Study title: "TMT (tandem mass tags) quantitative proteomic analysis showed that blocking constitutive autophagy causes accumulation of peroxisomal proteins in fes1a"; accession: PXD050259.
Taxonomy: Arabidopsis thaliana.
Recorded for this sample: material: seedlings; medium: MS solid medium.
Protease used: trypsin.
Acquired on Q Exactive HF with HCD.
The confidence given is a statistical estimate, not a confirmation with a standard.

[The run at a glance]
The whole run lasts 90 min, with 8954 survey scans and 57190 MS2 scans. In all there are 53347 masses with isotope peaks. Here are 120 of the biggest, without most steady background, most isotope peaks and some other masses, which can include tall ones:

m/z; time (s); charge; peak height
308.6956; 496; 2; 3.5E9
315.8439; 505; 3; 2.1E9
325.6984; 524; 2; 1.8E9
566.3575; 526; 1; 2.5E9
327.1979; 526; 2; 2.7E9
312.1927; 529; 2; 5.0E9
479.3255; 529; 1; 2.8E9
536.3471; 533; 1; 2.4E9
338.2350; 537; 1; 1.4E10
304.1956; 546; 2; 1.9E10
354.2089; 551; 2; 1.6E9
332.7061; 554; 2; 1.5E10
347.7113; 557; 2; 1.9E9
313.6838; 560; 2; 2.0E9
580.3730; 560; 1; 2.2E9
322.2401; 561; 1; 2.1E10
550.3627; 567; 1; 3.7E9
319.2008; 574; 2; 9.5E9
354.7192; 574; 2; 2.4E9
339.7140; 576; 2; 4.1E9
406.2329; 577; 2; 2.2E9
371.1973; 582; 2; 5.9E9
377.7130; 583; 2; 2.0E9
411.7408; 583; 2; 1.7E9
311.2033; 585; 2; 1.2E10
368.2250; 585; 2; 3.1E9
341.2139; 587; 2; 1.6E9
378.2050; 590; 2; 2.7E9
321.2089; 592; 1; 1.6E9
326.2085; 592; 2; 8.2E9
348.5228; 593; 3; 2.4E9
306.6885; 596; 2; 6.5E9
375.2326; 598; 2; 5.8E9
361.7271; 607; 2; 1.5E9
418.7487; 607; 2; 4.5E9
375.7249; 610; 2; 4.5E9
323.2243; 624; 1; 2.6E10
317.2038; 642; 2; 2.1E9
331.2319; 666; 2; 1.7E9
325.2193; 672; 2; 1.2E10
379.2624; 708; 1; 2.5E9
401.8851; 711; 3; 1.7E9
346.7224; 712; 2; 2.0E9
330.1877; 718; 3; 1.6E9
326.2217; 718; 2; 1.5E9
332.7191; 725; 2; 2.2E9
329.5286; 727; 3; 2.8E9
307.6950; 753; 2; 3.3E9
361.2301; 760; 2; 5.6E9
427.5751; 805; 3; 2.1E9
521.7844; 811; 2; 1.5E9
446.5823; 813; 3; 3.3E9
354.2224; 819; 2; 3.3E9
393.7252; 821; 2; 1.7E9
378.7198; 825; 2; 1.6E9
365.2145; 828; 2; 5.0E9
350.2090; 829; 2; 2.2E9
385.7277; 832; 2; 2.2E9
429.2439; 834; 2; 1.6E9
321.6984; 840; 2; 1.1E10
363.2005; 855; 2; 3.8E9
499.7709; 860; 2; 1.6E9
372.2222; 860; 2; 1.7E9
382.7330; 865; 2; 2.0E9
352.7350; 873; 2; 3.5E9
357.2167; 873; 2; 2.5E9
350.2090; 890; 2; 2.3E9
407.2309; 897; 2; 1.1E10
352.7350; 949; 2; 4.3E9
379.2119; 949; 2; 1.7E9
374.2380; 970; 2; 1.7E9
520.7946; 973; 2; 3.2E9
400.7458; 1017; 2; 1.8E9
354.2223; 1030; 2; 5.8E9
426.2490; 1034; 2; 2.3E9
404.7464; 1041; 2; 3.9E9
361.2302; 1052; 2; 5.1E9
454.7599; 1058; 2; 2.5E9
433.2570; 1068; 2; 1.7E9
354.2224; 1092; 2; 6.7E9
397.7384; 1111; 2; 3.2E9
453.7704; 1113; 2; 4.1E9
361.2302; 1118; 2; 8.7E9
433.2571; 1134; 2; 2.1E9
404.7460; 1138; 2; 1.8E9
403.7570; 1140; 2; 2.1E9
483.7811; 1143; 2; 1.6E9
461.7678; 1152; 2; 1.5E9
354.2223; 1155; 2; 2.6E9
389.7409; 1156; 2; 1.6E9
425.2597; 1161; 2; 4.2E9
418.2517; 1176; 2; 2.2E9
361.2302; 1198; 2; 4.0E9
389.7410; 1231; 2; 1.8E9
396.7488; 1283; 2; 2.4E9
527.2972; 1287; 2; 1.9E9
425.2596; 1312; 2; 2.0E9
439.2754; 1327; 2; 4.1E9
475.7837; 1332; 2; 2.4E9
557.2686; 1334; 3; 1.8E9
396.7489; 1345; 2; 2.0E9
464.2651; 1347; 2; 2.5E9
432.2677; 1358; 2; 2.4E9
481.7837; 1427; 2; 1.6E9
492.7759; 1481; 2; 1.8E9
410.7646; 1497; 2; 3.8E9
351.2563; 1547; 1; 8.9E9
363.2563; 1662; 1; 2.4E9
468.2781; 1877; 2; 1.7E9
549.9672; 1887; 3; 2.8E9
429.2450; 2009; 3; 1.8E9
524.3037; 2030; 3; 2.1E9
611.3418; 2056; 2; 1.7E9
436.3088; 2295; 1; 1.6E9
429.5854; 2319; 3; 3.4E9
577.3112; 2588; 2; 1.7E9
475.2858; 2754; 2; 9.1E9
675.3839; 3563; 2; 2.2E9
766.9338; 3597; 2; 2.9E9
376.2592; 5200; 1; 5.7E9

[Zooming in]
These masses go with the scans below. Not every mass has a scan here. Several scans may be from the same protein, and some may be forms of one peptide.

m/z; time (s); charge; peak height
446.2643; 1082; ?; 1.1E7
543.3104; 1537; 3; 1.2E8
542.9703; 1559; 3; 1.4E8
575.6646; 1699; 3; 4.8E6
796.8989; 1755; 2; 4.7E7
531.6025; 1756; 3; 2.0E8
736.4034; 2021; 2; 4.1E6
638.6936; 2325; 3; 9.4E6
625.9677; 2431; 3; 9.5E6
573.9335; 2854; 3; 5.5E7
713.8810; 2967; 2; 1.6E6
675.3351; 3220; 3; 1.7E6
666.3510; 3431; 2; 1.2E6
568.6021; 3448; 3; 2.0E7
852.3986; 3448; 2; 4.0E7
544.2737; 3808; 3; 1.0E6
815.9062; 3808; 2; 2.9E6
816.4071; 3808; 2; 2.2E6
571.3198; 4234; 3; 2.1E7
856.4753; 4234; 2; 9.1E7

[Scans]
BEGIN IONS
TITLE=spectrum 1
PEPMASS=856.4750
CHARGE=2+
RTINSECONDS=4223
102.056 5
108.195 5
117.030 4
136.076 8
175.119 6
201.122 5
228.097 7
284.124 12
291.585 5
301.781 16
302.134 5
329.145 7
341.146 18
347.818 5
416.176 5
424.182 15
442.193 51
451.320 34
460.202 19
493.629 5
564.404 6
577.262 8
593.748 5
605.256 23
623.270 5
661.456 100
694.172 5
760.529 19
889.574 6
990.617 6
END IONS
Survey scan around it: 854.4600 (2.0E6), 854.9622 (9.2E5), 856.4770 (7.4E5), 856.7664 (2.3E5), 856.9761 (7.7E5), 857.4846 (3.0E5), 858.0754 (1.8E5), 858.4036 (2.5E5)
Ion assignments:
102.056,imm. E
136.076,imm. Y
201.122,VT internal
284.124,b3-H2O
302.134,b3
341.146,b4-H2O
442.193,b5-H2O
451.320,y1
460.202,b5
564.404,y2
605.256,b6-H2O
623.270,b6
661.456,y3
760.529,y4
889.574,y5
990.617,y6
Best hit: (ac)-ATSGTYVTEVPLK(tmtpro) (confidence 99%)

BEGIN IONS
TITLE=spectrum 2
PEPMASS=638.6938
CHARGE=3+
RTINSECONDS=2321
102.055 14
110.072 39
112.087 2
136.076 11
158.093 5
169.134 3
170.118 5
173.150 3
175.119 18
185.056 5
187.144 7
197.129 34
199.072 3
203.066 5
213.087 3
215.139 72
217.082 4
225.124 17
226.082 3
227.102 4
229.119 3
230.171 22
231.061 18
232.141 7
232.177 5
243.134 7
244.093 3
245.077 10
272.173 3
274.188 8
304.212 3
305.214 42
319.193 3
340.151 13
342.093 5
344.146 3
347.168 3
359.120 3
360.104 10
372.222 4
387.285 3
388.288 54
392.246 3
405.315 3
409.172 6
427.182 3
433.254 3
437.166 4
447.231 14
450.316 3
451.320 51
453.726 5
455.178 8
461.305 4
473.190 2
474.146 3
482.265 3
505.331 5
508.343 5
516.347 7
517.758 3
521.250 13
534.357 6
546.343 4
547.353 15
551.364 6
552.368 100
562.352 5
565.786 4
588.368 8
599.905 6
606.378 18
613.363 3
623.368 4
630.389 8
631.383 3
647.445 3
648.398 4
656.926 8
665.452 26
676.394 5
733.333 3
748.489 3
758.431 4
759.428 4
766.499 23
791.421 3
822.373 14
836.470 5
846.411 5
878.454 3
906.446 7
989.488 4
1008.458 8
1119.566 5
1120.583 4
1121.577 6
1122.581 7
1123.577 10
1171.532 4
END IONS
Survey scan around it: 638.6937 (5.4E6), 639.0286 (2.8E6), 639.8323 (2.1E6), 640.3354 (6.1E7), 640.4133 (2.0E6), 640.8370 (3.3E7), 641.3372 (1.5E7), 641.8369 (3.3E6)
Ion assignments:
102.055,a1
215.139,a2
225.124,b2-H2O
243.134,b2
305.214,cleaved tag
340.151,b3-H2O
342.093,DDE-H2O internal
344.146,IDD internal
359.120,DEN internal
360.104,DDE internal
451.320,y1
455.178,b4-H2O
473.190,b4
474.146,DDEN internal
534.357,y2-H2O
552.368,y2
565.786,b7-H2O^2+
599.905,y5^2+
630.389,NK(tmtpro)T-H2O internal
647.445,y3-H2O
648.398,NK(tmtpro)T internal
656.926,y6^2+
665.452,y3
676.394,ENK(tmtpro) internal
748.489,y4-H2O
766.499,y4
791.421,DENK(tmtpro) internal
836.470,y9^2+
Best hit: EIDDENK(tmtpro)TLTK(tmtpro) (confidence 99%)

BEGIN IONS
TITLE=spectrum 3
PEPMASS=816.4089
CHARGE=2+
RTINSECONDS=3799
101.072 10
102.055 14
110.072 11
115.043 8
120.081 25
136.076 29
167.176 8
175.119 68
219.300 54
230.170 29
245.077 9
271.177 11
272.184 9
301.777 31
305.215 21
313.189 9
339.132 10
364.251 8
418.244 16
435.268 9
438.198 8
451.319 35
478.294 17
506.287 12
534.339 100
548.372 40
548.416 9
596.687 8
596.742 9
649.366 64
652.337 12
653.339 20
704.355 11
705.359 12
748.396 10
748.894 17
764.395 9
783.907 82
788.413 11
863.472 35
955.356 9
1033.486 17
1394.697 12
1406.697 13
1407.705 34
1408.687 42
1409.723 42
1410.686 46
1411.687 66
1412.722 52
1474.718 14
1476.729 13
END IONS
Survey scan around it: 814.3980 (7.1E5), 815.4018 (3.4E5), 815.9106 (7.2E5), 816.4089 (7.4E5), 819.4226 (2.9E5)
Ion assignments:
120.081,imm. F
175.119,y1
271.177,y2-NH3
305.215,cleaved tag
364.251,a1
418.244,y3-NH3
435.268,y3
478.294,a2
506.287,b2
534.339,y4
649.366,y5
704.355,b4-CH4SO
705.359,b4-CH4SO isotope
764.395,y6
783.907,prec-CH4SO^2+
863.472,y7
Best hit: (tmtpro)-SNM(ox)DVDDVFLR with an M+1 precursor (confidence 99%)

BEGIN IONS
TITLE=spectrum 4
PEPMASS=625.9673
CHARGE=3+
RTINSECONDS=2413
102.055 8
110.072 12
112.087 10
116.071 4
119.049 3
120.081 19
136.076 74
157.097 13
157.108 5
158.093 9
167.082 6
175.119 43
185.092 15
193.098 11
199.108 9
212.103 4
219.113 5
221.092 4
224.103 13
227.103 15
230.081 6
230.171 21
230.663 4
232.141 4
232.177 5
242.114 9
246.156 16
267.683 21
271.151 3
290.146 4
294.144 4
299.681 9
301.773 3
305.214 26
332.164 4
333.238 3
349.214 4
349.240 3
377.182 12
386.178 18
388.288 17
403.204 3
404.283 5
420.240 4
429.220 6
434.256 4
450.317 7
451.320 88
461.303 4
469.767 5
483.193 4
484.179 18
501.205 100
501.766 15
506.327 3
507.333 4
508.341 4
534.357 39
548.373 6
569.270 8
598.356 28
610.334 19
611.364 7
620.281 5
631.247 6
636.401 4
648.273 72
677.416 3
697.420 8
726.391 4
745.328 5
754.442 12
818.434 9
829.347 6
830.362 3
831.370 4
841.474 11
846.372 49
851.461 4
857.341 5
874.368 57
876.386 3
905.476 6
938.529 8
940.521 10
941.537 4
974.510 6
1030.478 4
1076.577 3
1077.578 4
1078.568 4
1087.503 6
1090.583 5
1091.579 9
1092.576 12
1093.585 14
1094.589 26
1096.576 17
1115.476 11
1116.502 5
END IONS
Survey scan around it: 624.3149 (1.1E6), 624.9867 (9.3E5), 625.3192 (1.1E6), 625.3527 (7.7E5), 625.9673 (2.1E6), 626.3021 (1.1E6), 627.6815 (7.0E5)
Ion assignments:
102.055,imm. E
112.087,imm. R-NH3
120.081,imm. F
136.076,imm. Y
157.097,PS-CO internal
167.082,PS-H2O internal
185.092,PS internal
193.098,GY-CO internal
199.108,PE-CO internal
221.092,GY internal
224.103,PSG-H2O internal
227.103,PE internal
242.114,PSG internal
267.683,y2-CH4SO^2+
271.151,b2
299.681,y2^2+
305.214,cleaved tag
386.178,b3
451.320,y1
469.767,y6-CH4SO^2+
483.193,b4-H2O
484.179,b4-NH3
501.205,b4
501.766,y6^2+
534.357,y2-CH4SO
598.356,y2
620.281,a5
631.247,b5-NH3
648.273,b5
697.420,y3-CH4SO
745.328,b6
754.442,y4-CH4SO
818.434,y4
841.474,y5-CH4SO
846.372,a7
857.341,b7-NH3
874.368,b7
905.476,y5
938.529,y6-CH4SO
1115.476,b10
Best hit: RNDDFPEPSGYM(ox)K(tmtpro) (confidence 99%)

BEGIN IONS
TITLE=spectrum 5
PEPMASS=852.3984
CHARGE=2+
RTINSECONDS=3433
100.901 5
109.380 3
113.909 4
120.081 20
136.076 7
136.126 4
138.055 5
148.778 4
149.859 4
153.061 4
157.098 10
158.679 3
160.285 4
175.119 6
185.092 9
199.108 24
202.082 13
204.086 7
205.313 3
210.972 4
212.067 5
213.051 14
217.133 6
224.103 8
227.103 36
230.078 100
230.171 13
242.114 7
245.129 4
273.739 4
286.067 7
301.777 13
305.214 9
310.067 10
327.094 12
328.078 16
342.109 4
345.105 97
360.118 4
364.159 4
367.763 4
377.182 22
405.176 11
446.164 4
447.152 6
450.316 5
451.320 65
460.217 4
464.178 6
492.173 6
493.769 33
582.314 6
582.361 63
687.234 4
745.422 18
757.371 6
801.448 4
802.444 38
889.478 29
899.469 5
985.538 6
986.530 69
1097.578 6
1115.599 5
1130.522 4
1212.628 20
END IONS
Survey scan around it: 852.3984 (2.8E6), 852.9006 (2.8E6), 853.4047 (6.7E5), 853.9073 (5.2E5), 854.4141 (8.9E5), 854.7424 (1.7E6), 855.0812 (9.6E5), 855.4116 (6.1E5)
Ion assignments:
120.081,imm. F
136.076,imm. Y
157.098,PS-CO internal
185.092,PS internal
199.108,PE-CO internal
202.082,a2
212.067,b2-H2O
213.051,b2-NH3
217.133,FP-CO internal
224.103,PSG-H2O internal
227.103,PE internal
230.078,b2
242.114,PSG internal
245.129,FP internal
305.214,cleaved tag
327.094,b3-H2O
328.078,b3-NH3
345.105,b3
405.176,PSGY internal
451.320,y1
464.178,a4
492.173,b4
493.769,y6^2+
582.361,y2
745.422,y3
802.444,y4
889.478,y5
986.530,y6
1212.628,y8
Best hit: NDDFPEPSGYMK(tmtpro) (confidence 99%)

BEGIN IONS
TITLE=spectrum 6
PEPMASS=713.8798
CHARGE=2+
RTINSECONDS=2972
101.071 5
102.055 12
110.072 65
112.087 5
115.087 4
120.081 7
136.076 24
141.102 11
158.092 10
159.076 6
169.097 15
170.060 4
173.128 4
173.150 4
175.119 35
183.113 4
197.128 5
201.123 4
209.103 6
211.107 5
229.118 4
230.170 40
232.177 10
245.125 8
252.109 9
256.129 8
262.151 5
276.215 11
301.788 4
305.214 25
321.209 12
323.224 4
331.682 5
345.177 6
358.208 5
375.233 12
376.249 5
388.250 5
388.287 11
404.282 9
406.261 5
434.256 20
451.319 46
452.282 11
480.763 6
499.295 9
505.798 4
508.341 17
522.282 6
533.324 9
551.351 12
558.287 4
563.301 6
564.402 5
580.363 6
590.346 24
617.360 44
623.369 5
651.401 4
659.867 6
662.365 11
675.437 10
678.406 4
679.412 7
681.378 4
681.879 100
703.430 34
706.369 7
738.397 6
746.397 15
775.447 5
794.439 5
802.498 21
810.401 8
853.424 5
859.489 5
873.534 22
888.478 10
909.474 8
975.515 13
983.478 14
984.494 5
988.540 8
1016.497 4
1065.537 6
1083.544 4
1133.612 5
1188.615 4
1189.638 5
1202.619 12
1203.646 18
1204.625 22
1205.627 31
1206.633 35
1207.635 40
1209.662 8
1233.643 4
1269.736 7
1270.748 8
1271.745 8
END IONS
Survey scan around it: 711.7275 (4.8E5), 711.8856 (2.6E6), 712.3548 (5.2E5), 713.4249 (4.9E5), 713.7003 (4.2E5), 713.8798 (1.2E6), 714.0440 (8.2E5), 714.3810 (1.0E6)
Ion assignments:
102.055,imm. E
112.087,imm. R-NH3
158.092,y1-NH3
175.119,y1
245.125,y2-NH3
262.151,y2
305.214,cleaved tag
358.208,y3-NH3
375.233,y3
617.360,y5
681.879,prec-CH4SO^2+
746.397,b5-CH4SO
810.401,b5
859.489,b6-CH4SO
888.478,y8
975.515,y9
Best hit: (tmtpro)-M(ox)SGVDLELSR (confidence 90%)

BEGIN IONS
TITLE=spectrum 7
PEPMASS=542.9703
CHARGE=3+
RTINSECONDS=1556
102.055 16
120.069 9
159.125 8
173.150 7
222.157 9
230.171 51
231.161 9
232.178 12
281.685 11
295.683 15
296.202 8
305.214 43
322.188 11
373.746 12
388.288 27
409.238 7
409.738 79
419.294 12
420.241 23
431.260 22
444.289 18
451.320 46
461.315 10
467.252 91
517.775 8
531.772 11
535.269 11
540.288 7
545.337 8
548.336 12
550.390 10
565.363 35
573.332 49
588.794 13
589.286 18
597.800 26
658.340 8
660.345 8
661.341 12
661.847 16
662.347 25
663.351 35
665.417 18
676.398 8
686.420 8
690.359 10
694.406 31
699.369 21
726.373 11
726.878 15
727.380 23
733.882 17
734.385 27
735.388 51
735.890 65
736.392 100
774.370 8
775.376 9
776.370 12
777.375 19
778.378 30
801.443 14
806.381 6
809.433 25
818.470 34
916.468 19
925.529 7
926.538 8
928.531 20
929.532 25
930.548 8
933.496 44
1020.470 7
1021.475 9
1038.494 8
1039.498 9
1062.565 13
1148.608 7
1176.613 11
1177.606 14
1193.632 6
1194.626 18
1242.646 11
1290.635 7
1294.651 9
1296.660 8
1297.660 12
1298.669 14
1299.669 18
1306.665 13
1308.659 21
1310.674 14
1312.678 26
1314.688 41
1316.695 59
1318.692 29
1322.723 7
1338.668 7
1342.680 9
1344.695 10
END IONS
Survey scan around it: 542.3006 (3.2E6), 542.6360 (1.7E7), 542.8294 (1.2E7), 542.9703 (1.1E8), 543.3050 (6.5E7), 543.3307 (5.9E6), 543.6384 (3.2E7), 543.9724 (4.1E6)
Ion assignments:
102.055,imm. E
231.161,b1^2+
295.683,b2^2+
305.214,cleaved tag
409.738,b4^2+
451.320,y1
461.315,b1
467.252,b5^2+
531.772,b6^2+
548.336,y2-NH3
565.363,y2
573.332,b2-NH3
588.794,b7^2+
676.398,y3-H2O
686.420,b3-NH3
694.406,y3
801.443,b4-NH3
809.433,y4
818.470,b4
916.468,b5-NH3
933.496,b5
Best hit: (tmtpro)-REIDDENK(tmtpro) (confidence 99%)

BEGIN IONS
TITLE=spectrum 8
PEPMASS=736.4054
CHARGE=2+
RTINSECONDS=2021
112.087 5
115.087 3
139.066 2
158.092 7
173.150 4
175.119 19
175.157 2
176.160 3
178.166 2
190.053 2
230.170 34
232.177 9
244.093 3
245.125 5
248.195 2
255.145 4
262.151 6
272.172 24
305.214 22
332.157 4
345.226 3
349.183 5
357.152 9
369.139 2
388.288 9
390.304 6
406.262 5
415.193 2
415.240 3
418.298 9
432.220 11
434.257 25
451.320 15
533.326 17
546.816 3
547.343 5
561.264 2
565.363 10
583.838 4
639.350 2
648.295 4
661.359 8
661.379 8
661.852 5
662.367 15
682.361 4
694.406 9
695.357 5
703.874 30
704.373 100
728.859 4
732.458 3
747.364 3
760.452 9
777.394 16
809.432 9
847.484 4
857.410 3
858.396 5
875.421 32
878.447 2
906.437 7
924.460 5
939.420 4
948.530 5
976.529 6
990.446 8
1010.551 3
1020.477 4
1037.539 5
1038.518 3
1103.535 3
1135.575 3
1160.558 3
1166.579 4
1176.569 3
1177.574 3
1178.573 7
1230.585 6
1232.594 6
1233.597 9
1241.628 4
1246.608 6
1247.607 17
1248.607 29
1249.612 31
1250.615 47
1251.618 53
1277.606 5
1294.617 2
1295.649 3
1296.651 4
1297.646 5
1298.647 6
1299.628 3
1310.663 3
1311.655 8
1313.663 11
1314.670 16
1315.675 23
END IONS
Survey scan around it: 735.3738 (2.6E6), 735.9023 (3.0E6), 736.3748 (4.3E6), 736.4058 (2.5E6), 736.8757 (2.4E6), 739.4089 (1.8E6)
Ion assignments:
305.214,cleaved tag
406.262,a1
434.257,b1
451.320,y1
547.343,b2
565.363,y2
662.367,b3
694.406,y3
777.394,b4
809.432,y4
878.447,a5
906.437,b5
924.460,y5
1020.477,b6
1037.539,y6
Best hit: (tmtpro)-EIDDENK(tmtpro) with an M+1 precursor (confidence 90%)

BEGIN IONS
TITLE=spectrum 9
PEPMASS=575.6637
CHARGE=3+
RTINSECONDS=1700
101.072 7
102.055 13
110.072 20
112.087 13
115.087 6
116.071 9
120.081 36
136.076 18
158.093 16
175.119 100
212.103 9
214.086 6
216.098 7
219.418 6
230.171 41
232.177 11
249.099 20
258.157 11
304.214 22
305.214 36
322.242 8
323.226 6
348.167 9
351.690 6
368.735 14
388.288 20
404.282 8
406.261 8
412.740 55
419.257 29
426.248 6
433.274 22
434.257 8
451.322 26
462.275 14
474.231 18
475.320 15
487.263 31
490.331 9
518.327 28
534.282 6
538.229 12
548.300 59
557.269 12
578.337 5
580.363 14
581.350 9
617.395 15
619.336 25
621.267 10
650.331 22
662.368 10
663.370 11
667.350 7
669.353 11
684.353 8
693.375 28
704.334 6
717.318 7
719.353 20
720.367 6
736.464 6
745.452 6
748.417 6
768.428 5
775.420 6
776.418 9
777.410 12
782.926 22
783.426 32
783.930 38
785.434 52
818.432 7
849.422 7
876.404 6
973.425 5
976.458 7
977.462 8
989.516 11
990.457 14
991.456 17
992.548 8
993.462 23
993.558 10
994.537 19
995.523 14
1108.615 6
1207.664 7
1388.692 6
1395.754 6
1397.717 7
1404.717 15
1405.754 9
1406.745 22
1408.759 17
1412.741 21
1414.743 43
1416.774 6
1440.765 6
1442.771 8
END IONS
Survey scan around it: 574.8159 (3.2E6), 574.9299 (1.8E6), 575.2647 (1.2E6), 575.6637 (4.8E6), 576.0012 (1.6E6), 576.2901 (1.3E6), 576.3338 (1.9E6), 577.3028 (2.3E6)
Ion assignments:
101.072,imm. Q
102.055,imm. E
112.087,imm. R-NH3
158.093,y1-NH3
175.119,y1
304.214,y2^2+
305.214,cleaved tag
368.735,y3^2+
419.257,b1
426.248,y4^2+
490.331,a2
518.327,b2
617.395,b3
736.464,y3
745.452,b4
989.516,b6
1207.664,y7
Best hit: (tmtpro)-NVVQEDEK(tmtpro)R (confidence 99%)

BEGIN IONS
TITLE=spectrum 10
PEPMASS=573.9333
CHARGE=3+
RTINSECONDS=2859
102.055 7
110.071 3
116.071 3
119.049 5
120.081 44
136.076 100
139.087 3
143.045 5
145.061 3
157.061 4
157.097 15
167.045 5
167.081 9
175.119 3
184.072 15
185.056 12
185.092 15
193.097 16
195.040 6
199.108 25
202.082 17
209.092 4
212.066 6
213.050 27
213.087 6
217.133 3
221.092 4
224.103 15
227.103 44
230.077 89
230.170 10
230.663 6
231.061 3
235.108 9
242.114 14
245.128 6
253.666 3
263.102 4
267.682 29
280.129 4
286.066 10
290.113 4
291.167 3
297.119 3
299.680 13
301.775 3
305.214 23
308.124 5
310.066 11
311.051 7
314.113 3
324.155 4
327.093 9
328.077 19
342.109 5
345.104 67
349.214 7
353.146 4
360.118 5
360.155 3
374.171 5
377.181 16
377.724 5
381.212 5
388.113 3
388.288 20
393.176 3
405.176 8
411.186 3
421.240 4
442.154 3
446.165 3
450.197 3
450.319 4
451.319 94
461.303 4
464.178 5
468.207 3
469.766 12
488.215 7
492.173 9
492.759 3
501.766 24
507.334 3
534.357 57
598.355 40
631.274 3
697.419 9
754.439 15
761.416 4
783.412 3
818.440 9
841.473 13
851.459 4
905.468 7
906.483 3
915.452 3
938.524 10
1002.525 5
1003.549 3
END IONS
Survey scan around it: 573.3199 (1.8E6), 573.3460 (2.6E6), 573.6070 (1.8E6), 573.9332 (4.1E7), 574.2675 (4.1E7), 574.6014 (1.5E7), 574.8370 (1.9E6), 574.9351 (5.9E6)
Against scan 5, this peptide measures about 16.00 Da heavier. Recurring here: scan 5's b2, b3, b4 and y1. Moved by the same mass: that scan's y2 to 598.355, y3 to 761.416, y4 to 818.440, y5 to 905.468, y6 to 1002.525.
Ion assignments:
102.055,imm. E
120.081,imm. F
136.076,imm. Y
145.061,SG internal
157.097,PS-CO internal
167.081,PS-H2O internal
185.092,PS internal
193.097,GY-CO internal
199.108,PE-CO internal
202.082,a2
209.092,PE-H2O internal
212.066,b2-H2O
213.050,b2-NH3
217.133,FP-CO internal
221.092,GY internal
224.103,PSG-H2O internal
227.103,PE internal
230.077,b2
231.061,DD internal
235.108,DF-CO internal
242.114,PSG internal
245.128,FP internal
263.102,DF internal
267.682,y2-CH4SO^2+
290.113,SGY-H2O internal
291.167,y2-NH3^2+
299.680,y2^2+
305.214,cleaved tag
308.124,SGY internal
324.155,PEP internal
327.093,b3-H2O
328.077,b3-NH3
345.104,b3
349.214,y3-CH4SO^2+
360.155,DFP internal
374.171,FPE internal
381.212,y3^2+
405.176,PSGY internal
411.186,PEPS internal
451.319,y1
464.178,a4
468.207,PEPSG internal
469.766,y6-CH4SO^2+
492.173,b4
492.759,y6-H2O^2+
501.766,y6^2+
534.357,y2-CH4SO
598.355,y2
631.274,PEPSGY internal
697.419,y3-CH4SO
754.439,y4-CH4SO
761.416,y3
818.440,y4
841.473,y5-CH4SO
905.468,y5
938.524,y6-CH4SO
1002.525,y6
Best hit: NDDFPEPSGYM(ox)K(tmtpro) (confidence 99%)

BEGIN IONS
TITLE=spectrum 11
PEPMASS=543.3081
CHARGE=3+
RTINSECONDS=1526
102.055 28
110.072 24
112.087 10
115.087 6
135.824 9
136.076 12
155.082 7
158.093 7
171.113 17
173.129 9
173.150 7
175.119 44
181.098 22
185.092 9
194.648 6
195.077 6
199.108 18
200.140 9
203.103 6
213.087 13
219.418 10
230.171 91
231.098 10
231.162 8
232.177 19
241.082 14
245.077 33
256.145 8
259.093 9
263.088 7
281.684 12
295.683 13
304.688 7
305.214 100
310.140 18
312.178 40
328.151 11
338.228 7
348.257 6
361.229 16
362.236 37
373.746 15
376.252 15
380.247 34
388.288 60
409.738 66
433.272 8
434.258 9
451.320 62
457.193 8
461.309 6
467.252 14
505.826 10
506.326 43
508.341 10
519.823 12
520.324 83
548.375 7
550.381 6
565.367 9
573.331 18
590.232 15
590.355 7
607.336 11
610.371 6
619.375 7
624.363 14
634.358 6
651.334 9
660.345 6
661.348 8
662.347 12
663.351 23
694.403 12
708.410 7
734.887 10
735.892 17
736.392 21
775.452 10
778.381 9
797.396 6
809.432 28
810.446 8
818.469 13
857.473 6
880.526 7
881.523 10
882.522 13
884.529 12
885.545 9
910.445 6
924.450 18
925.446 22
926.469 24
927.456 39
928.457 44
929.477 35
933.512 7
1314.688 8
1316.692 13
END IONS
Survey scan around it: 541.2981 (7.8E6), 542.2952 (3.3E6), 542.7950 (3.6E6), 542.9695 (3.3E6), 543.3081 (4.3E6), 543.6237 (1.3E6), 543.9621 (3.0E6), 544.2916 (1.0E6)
Ion assignments:
102.055,imm. E
112.087,imm. R-NH3
231.162,b1^2+
295.683,b2^2+
305.214,cleaved tag
409.738,b4^2+
451.320,y1
461.309,b1
467.252,b5^2+
565.367,y2
573.331,b2-NH3
590.355,b2
694.403,y3
809.432,y4
818.469,b4
924.450,y5
925.446,y5 isotope
Best hit: (tmtpro)-REIDDENK(tmtpro) with an M+1 precursor (confidence 90%)

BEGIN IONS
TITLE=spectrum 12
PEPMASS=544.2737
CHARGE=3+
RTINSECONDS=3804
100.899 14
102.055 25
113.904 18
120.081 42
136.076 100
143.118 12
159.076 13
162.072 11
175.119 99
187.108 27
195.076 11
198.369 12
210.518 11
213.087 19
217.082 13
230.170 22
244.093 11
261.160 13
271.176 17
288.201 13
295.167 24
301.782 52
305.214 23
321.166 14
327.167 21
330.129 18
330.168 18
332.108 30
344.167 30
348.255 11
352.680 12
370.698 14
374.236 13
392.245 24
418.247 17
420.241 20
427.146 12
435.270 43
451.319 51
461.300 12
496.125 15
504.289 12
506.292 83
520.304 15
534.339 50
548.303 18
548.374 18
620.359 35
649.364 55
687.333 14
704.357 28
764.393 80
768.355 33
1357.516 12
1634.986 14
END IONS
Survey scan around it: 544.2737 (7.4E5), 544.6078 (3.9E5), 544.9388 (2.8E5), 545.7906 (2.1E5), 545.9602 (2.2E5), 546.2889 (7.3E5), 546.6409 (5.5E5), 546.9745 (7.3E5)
Ion assignments:
120.081,imm. F
175.119,y1
271.176,y2-NH3
288.201,y2
305.214,cleaved tag
330.129,DVD internal
392.245,b1
418.247,y3-NH3
435.270,y3
506.292,b2
534.339,y4
649.364,y5
704.357,b4-CH4SO
764.393,y6
768.355,b4
Best hit: (tmtpro)-SNM(ox)DVDDVFLR (confidence 99%)

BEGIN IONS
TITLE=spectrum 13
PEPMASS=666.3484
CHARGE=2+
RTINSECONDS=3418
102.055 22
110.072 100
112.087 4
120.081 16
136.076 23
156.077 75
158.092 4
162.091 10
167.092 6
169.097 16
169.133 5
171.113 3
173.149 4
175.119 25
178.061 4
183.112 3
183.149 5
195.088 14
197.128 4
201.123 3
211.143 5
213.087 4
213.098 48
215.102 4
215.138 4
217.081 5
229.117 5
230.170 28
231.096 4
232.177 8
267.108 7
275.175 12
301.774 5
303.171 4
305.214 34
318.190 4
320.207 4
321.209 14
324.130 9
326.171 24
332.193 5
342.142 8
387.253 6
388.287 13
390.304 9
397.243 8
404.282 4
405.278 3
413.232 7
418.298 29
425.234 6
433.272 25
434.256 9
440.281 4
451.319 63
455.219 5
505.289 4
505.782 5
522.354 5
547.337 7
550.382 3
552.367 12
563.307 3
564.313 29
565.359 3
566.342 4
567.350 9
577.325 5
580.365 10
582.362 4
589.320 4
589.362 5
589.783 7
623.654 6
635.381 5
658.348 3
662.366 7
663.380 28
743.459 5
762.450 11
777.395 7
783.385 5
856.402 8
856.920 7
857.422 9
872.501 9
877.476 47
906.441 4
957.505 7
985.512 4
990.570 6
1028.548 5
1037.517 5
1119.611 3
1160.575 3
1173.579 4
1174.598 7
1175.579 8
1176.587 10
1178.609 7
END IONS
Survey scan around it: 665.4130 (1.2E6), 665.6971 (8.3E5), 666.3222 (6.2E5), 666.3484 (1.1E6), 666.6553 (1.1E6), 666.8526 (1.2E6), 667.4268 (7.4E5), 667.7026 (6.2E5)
Ion assignments:
102.055,imm. E
110.072,imm. H
156.077,y1
195.088,y2-H2O
213.098,y2
305.214,cleaved tag
324.130,y3-H2O
342.142,y3
405.278,a1
433.272,b1
455.219,y4
564.313,b2
635.381,a3
663.380,b3
762.450,b4
877.476,b5
990.570,b6
1119.611,b7
Best hit: (tmtpro)-QMVVDIEGH (confidence 99%)

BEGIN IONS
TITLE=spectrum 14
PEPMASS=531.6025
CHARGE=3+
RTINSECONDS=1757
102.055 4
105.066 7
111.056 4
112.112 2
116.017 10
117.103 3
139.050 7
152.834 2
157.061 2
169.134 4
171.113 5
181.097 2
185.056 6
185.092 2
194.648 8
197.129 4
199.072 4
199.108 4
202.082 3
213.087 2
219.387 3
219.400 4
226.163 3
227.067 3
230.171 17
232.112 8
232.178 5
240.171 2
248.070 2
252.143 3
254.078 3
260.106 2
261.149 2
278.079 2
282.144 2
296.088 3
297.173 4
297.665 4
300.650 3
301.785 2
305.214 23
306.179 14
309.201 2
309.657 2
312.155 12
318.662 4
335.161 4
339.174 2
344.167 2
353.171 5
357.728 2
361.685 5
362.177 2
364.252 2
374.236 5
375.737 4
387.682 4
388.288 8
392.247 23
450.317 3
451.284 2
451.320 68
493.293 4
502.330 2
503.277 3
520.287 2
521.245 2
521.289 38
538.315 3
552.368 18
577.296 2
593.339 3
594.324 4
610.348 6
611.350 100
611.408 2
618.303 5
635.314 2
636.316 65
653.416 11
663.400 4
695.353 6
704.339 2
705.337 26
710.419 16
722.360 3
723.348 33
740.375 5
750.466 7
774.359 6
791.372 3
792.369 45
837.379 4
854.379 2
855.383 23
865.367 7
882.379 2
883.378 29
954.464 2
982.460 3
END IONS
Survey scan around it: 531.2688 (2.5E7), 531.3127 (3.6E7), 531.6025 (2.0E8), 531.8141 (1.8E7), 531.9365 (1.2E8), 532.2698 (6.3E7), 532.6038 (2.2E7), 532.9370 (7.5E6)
Ion assignments:
102.055,imm. E
226.163,y1^2+
232.112,C(cam)V-CO internal
248.070,SC(cam) internal
260.106,C(cam)V internal
297.665,y2-NH3^2+
305.214,cleaved tag
306.179,y2^2+
364.252,a1
392.247,b1
451.320,y1
493.293,a2
503.277,b2-H2O
521.289,b2
593.339,y2-H2O
594.324,y2-NH3
611.350,y2
618.303,b3-H2O
636.316,b3
695.353,a4
705.337,b4-H2O
710.419,y3
723.348,b4
855.383,a5
865.367,b5-H2O
883.378,b5
Best hit: (tmtpro)-SEDSC(cam)VC(cam)K(tmtpro) (confidence 99%)

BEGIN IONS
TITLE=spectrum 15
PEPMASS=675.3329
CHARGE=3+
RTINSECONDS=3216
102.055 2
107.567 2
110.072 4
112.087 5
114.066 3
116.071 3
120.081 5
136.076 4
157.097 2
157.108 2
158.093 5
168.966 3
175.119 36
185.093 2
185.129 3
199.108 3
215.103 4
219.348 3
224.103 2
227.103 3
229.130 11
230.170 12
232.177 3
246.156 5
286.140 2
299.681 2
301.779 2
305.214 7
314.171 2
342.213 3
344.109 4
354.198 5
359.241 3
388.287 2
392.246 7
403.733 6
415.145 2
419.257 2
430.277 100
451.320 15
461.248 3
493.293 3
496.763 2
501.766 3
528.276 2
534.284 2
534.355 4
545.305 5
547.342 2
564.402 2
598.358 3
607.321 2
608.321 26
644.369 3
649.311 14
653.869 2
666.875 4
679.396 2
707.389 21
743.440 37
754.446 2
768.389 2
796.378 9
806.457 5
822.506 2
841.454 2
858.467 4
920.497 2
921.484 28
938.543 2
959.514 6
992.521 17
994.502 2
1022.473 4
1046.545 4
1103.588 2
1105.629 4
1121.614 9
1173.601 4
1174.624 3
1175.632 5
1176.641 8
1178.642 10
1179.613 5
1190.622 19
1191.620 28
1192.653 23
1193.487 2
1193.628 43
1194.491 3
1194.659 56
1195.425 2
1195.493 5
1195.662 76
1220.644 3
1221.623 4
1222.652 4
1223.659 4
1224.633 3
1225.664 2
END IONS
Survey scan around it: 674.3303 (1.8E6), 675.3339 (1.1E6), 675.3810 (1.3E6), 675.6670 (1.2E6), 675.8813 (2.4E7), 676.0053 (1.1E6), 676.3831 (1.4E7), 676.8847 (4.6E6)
Relative to scan 10, the neutral mass is about 304.20 Da heavier. Recurring here: that scan's y1, y2, y2^2+ and y6^2+. Shifted by that mass: scan 10's b2 to 534.284, b3 to 649.311, b4 to 796.378.
Ion assignments:
102.055,imm. E
120.081,imm. F
136.076,imm. Y
299.681,y2^2+
305.214,cleaved tag
419.257,b1
451.320,y1
501.766,y6^2+
534.284,b2
534.355,y2-CH4SO
598.358,y2
649.311,b3
754.446,y4-CH4SO
768.389,a4
796.378,b4
1022.473,b6
Best hit: (tmtpro)-NDDFPEPSGYM(ox)K(tmtpro) (confidence 90%)
Further peaks fit a co-eluting peptide: (tmtpro)-STDVVDAIAR (2+, m/z 675.88): y1 175.119, y2 246.156, y3 359.241, y4 430.277, b2 493.293, y5 545.305, b3 608.321, y6 644.369, b4 707.389, y7 743.440, b5 806.457, y8 858.467, b6 921.484, y9 959.514, b7 992.521, b9 1176.641

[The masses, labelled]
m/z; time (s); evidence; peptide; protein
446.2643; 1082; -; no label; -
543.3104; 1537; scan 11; (tmtpro)-REIDDENK(tmtpro) with an M+1 precursor; AT4G23670 protein (Q9SUR0)
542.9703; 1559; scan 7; (tmtpro)-REIDDENK(tmtpro); AT4G23670 protein (Q9SUR0)
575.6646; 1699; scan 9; (tmtpro)-NVVQEDEK(tmtpro)R; hypothetical protein (A0A7G2DS93)
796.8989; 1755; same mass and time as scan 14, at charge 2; (tmtpro)-SEDSC(cam)VC(cam)K(tmtpro); AT4G23670 protein (Q9SUR0)
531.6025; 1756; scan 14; (tmtpro)-SEDSC(cam)VC(cam)K(tmtpro); AT4G23670 protein (Q9SUR0)
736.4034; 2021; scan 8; (tmtpro)-EIDDENK(tmtpro) with an M+1 precursor; AT4G23670 protein (Q9SUR0)
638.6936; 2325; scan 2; EIDDENK(tmtpro)TLTK(tmtpro); AT4G23670 protein (Q9SUR0)
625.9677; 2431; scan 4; RNDDFPEPSGYM(ox)K(tmtpro); AT4G23670 protein (Q9SUR0)
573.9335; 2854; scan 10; NDDFPEPSGYM(ox)K(tmtpro); AT4G23670 protein (Q9SUR0)
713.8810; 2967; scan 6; (tmtpro)-M(ox)SGVDLELSR; hypothetical protein (A0A7G2DS93)
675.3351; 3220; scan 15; (tmtpro)-NDDFPEPSGYM(ox)K(tmtpro); AT4G23670 protein (Q9SUR0)
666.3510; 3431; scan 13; (tmtpro)-QMVVDIEGH; AT4G23670 protein (Q9SUR0)
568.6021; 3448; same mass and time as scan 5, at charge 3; NDDFPEPSGYMK(tmtpro); AT4G23670 protein (Q9SUR0)
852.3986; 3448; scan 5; NDDFPEPSGYMK(tmtpro); AT4G23670 protein (Q9SUR0)
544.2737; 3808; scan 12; (tmtpro)-SNM(ox)DVDDVFLR; hypothetical protein (A0A7G2DS93)
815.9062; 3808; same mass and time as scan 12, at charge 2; (tmtpro)-SNM(ox)DVDDVFLR; hypothetical protein (A0A7G2DS93)
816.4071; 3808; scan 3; (tmtpro)-SNM(ox)DVDDVFLR with an M+1 precursor; hypothetical protein (A0A7G2DS93)
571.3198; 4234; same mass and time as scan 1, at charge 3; (ac)-ATSGTYVTEVPLK(tmtpro); AT4G23670 protein (Q9SUR0) (or a close relative)
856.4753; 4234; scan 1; (ac)-ATSGTYVTEVPLK(tmtpro); AT4G23670 protein (Q9SUR0) (or a close relative)

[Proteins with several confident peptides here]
- Scans 1, 2, 4, 5, 7, 8, 10, 11, 13, 14 and 15: 8 peptides of AT4G23670 protein (At4g23670, Q9SUR0). These scans cover residues 2-14, 73-84, 108-115, 123-135 and 139-147 of its 151 residues. 1 of the peptides could also come from a close relative.
- Scans 3, 6, 9 and 12: 3 peptides of hypothetical protein (AT9943_LOCUS730, A0A7G2DS93). These scans cover residues 119-129, 141-150 and 1306-1314 of its 1419 residues.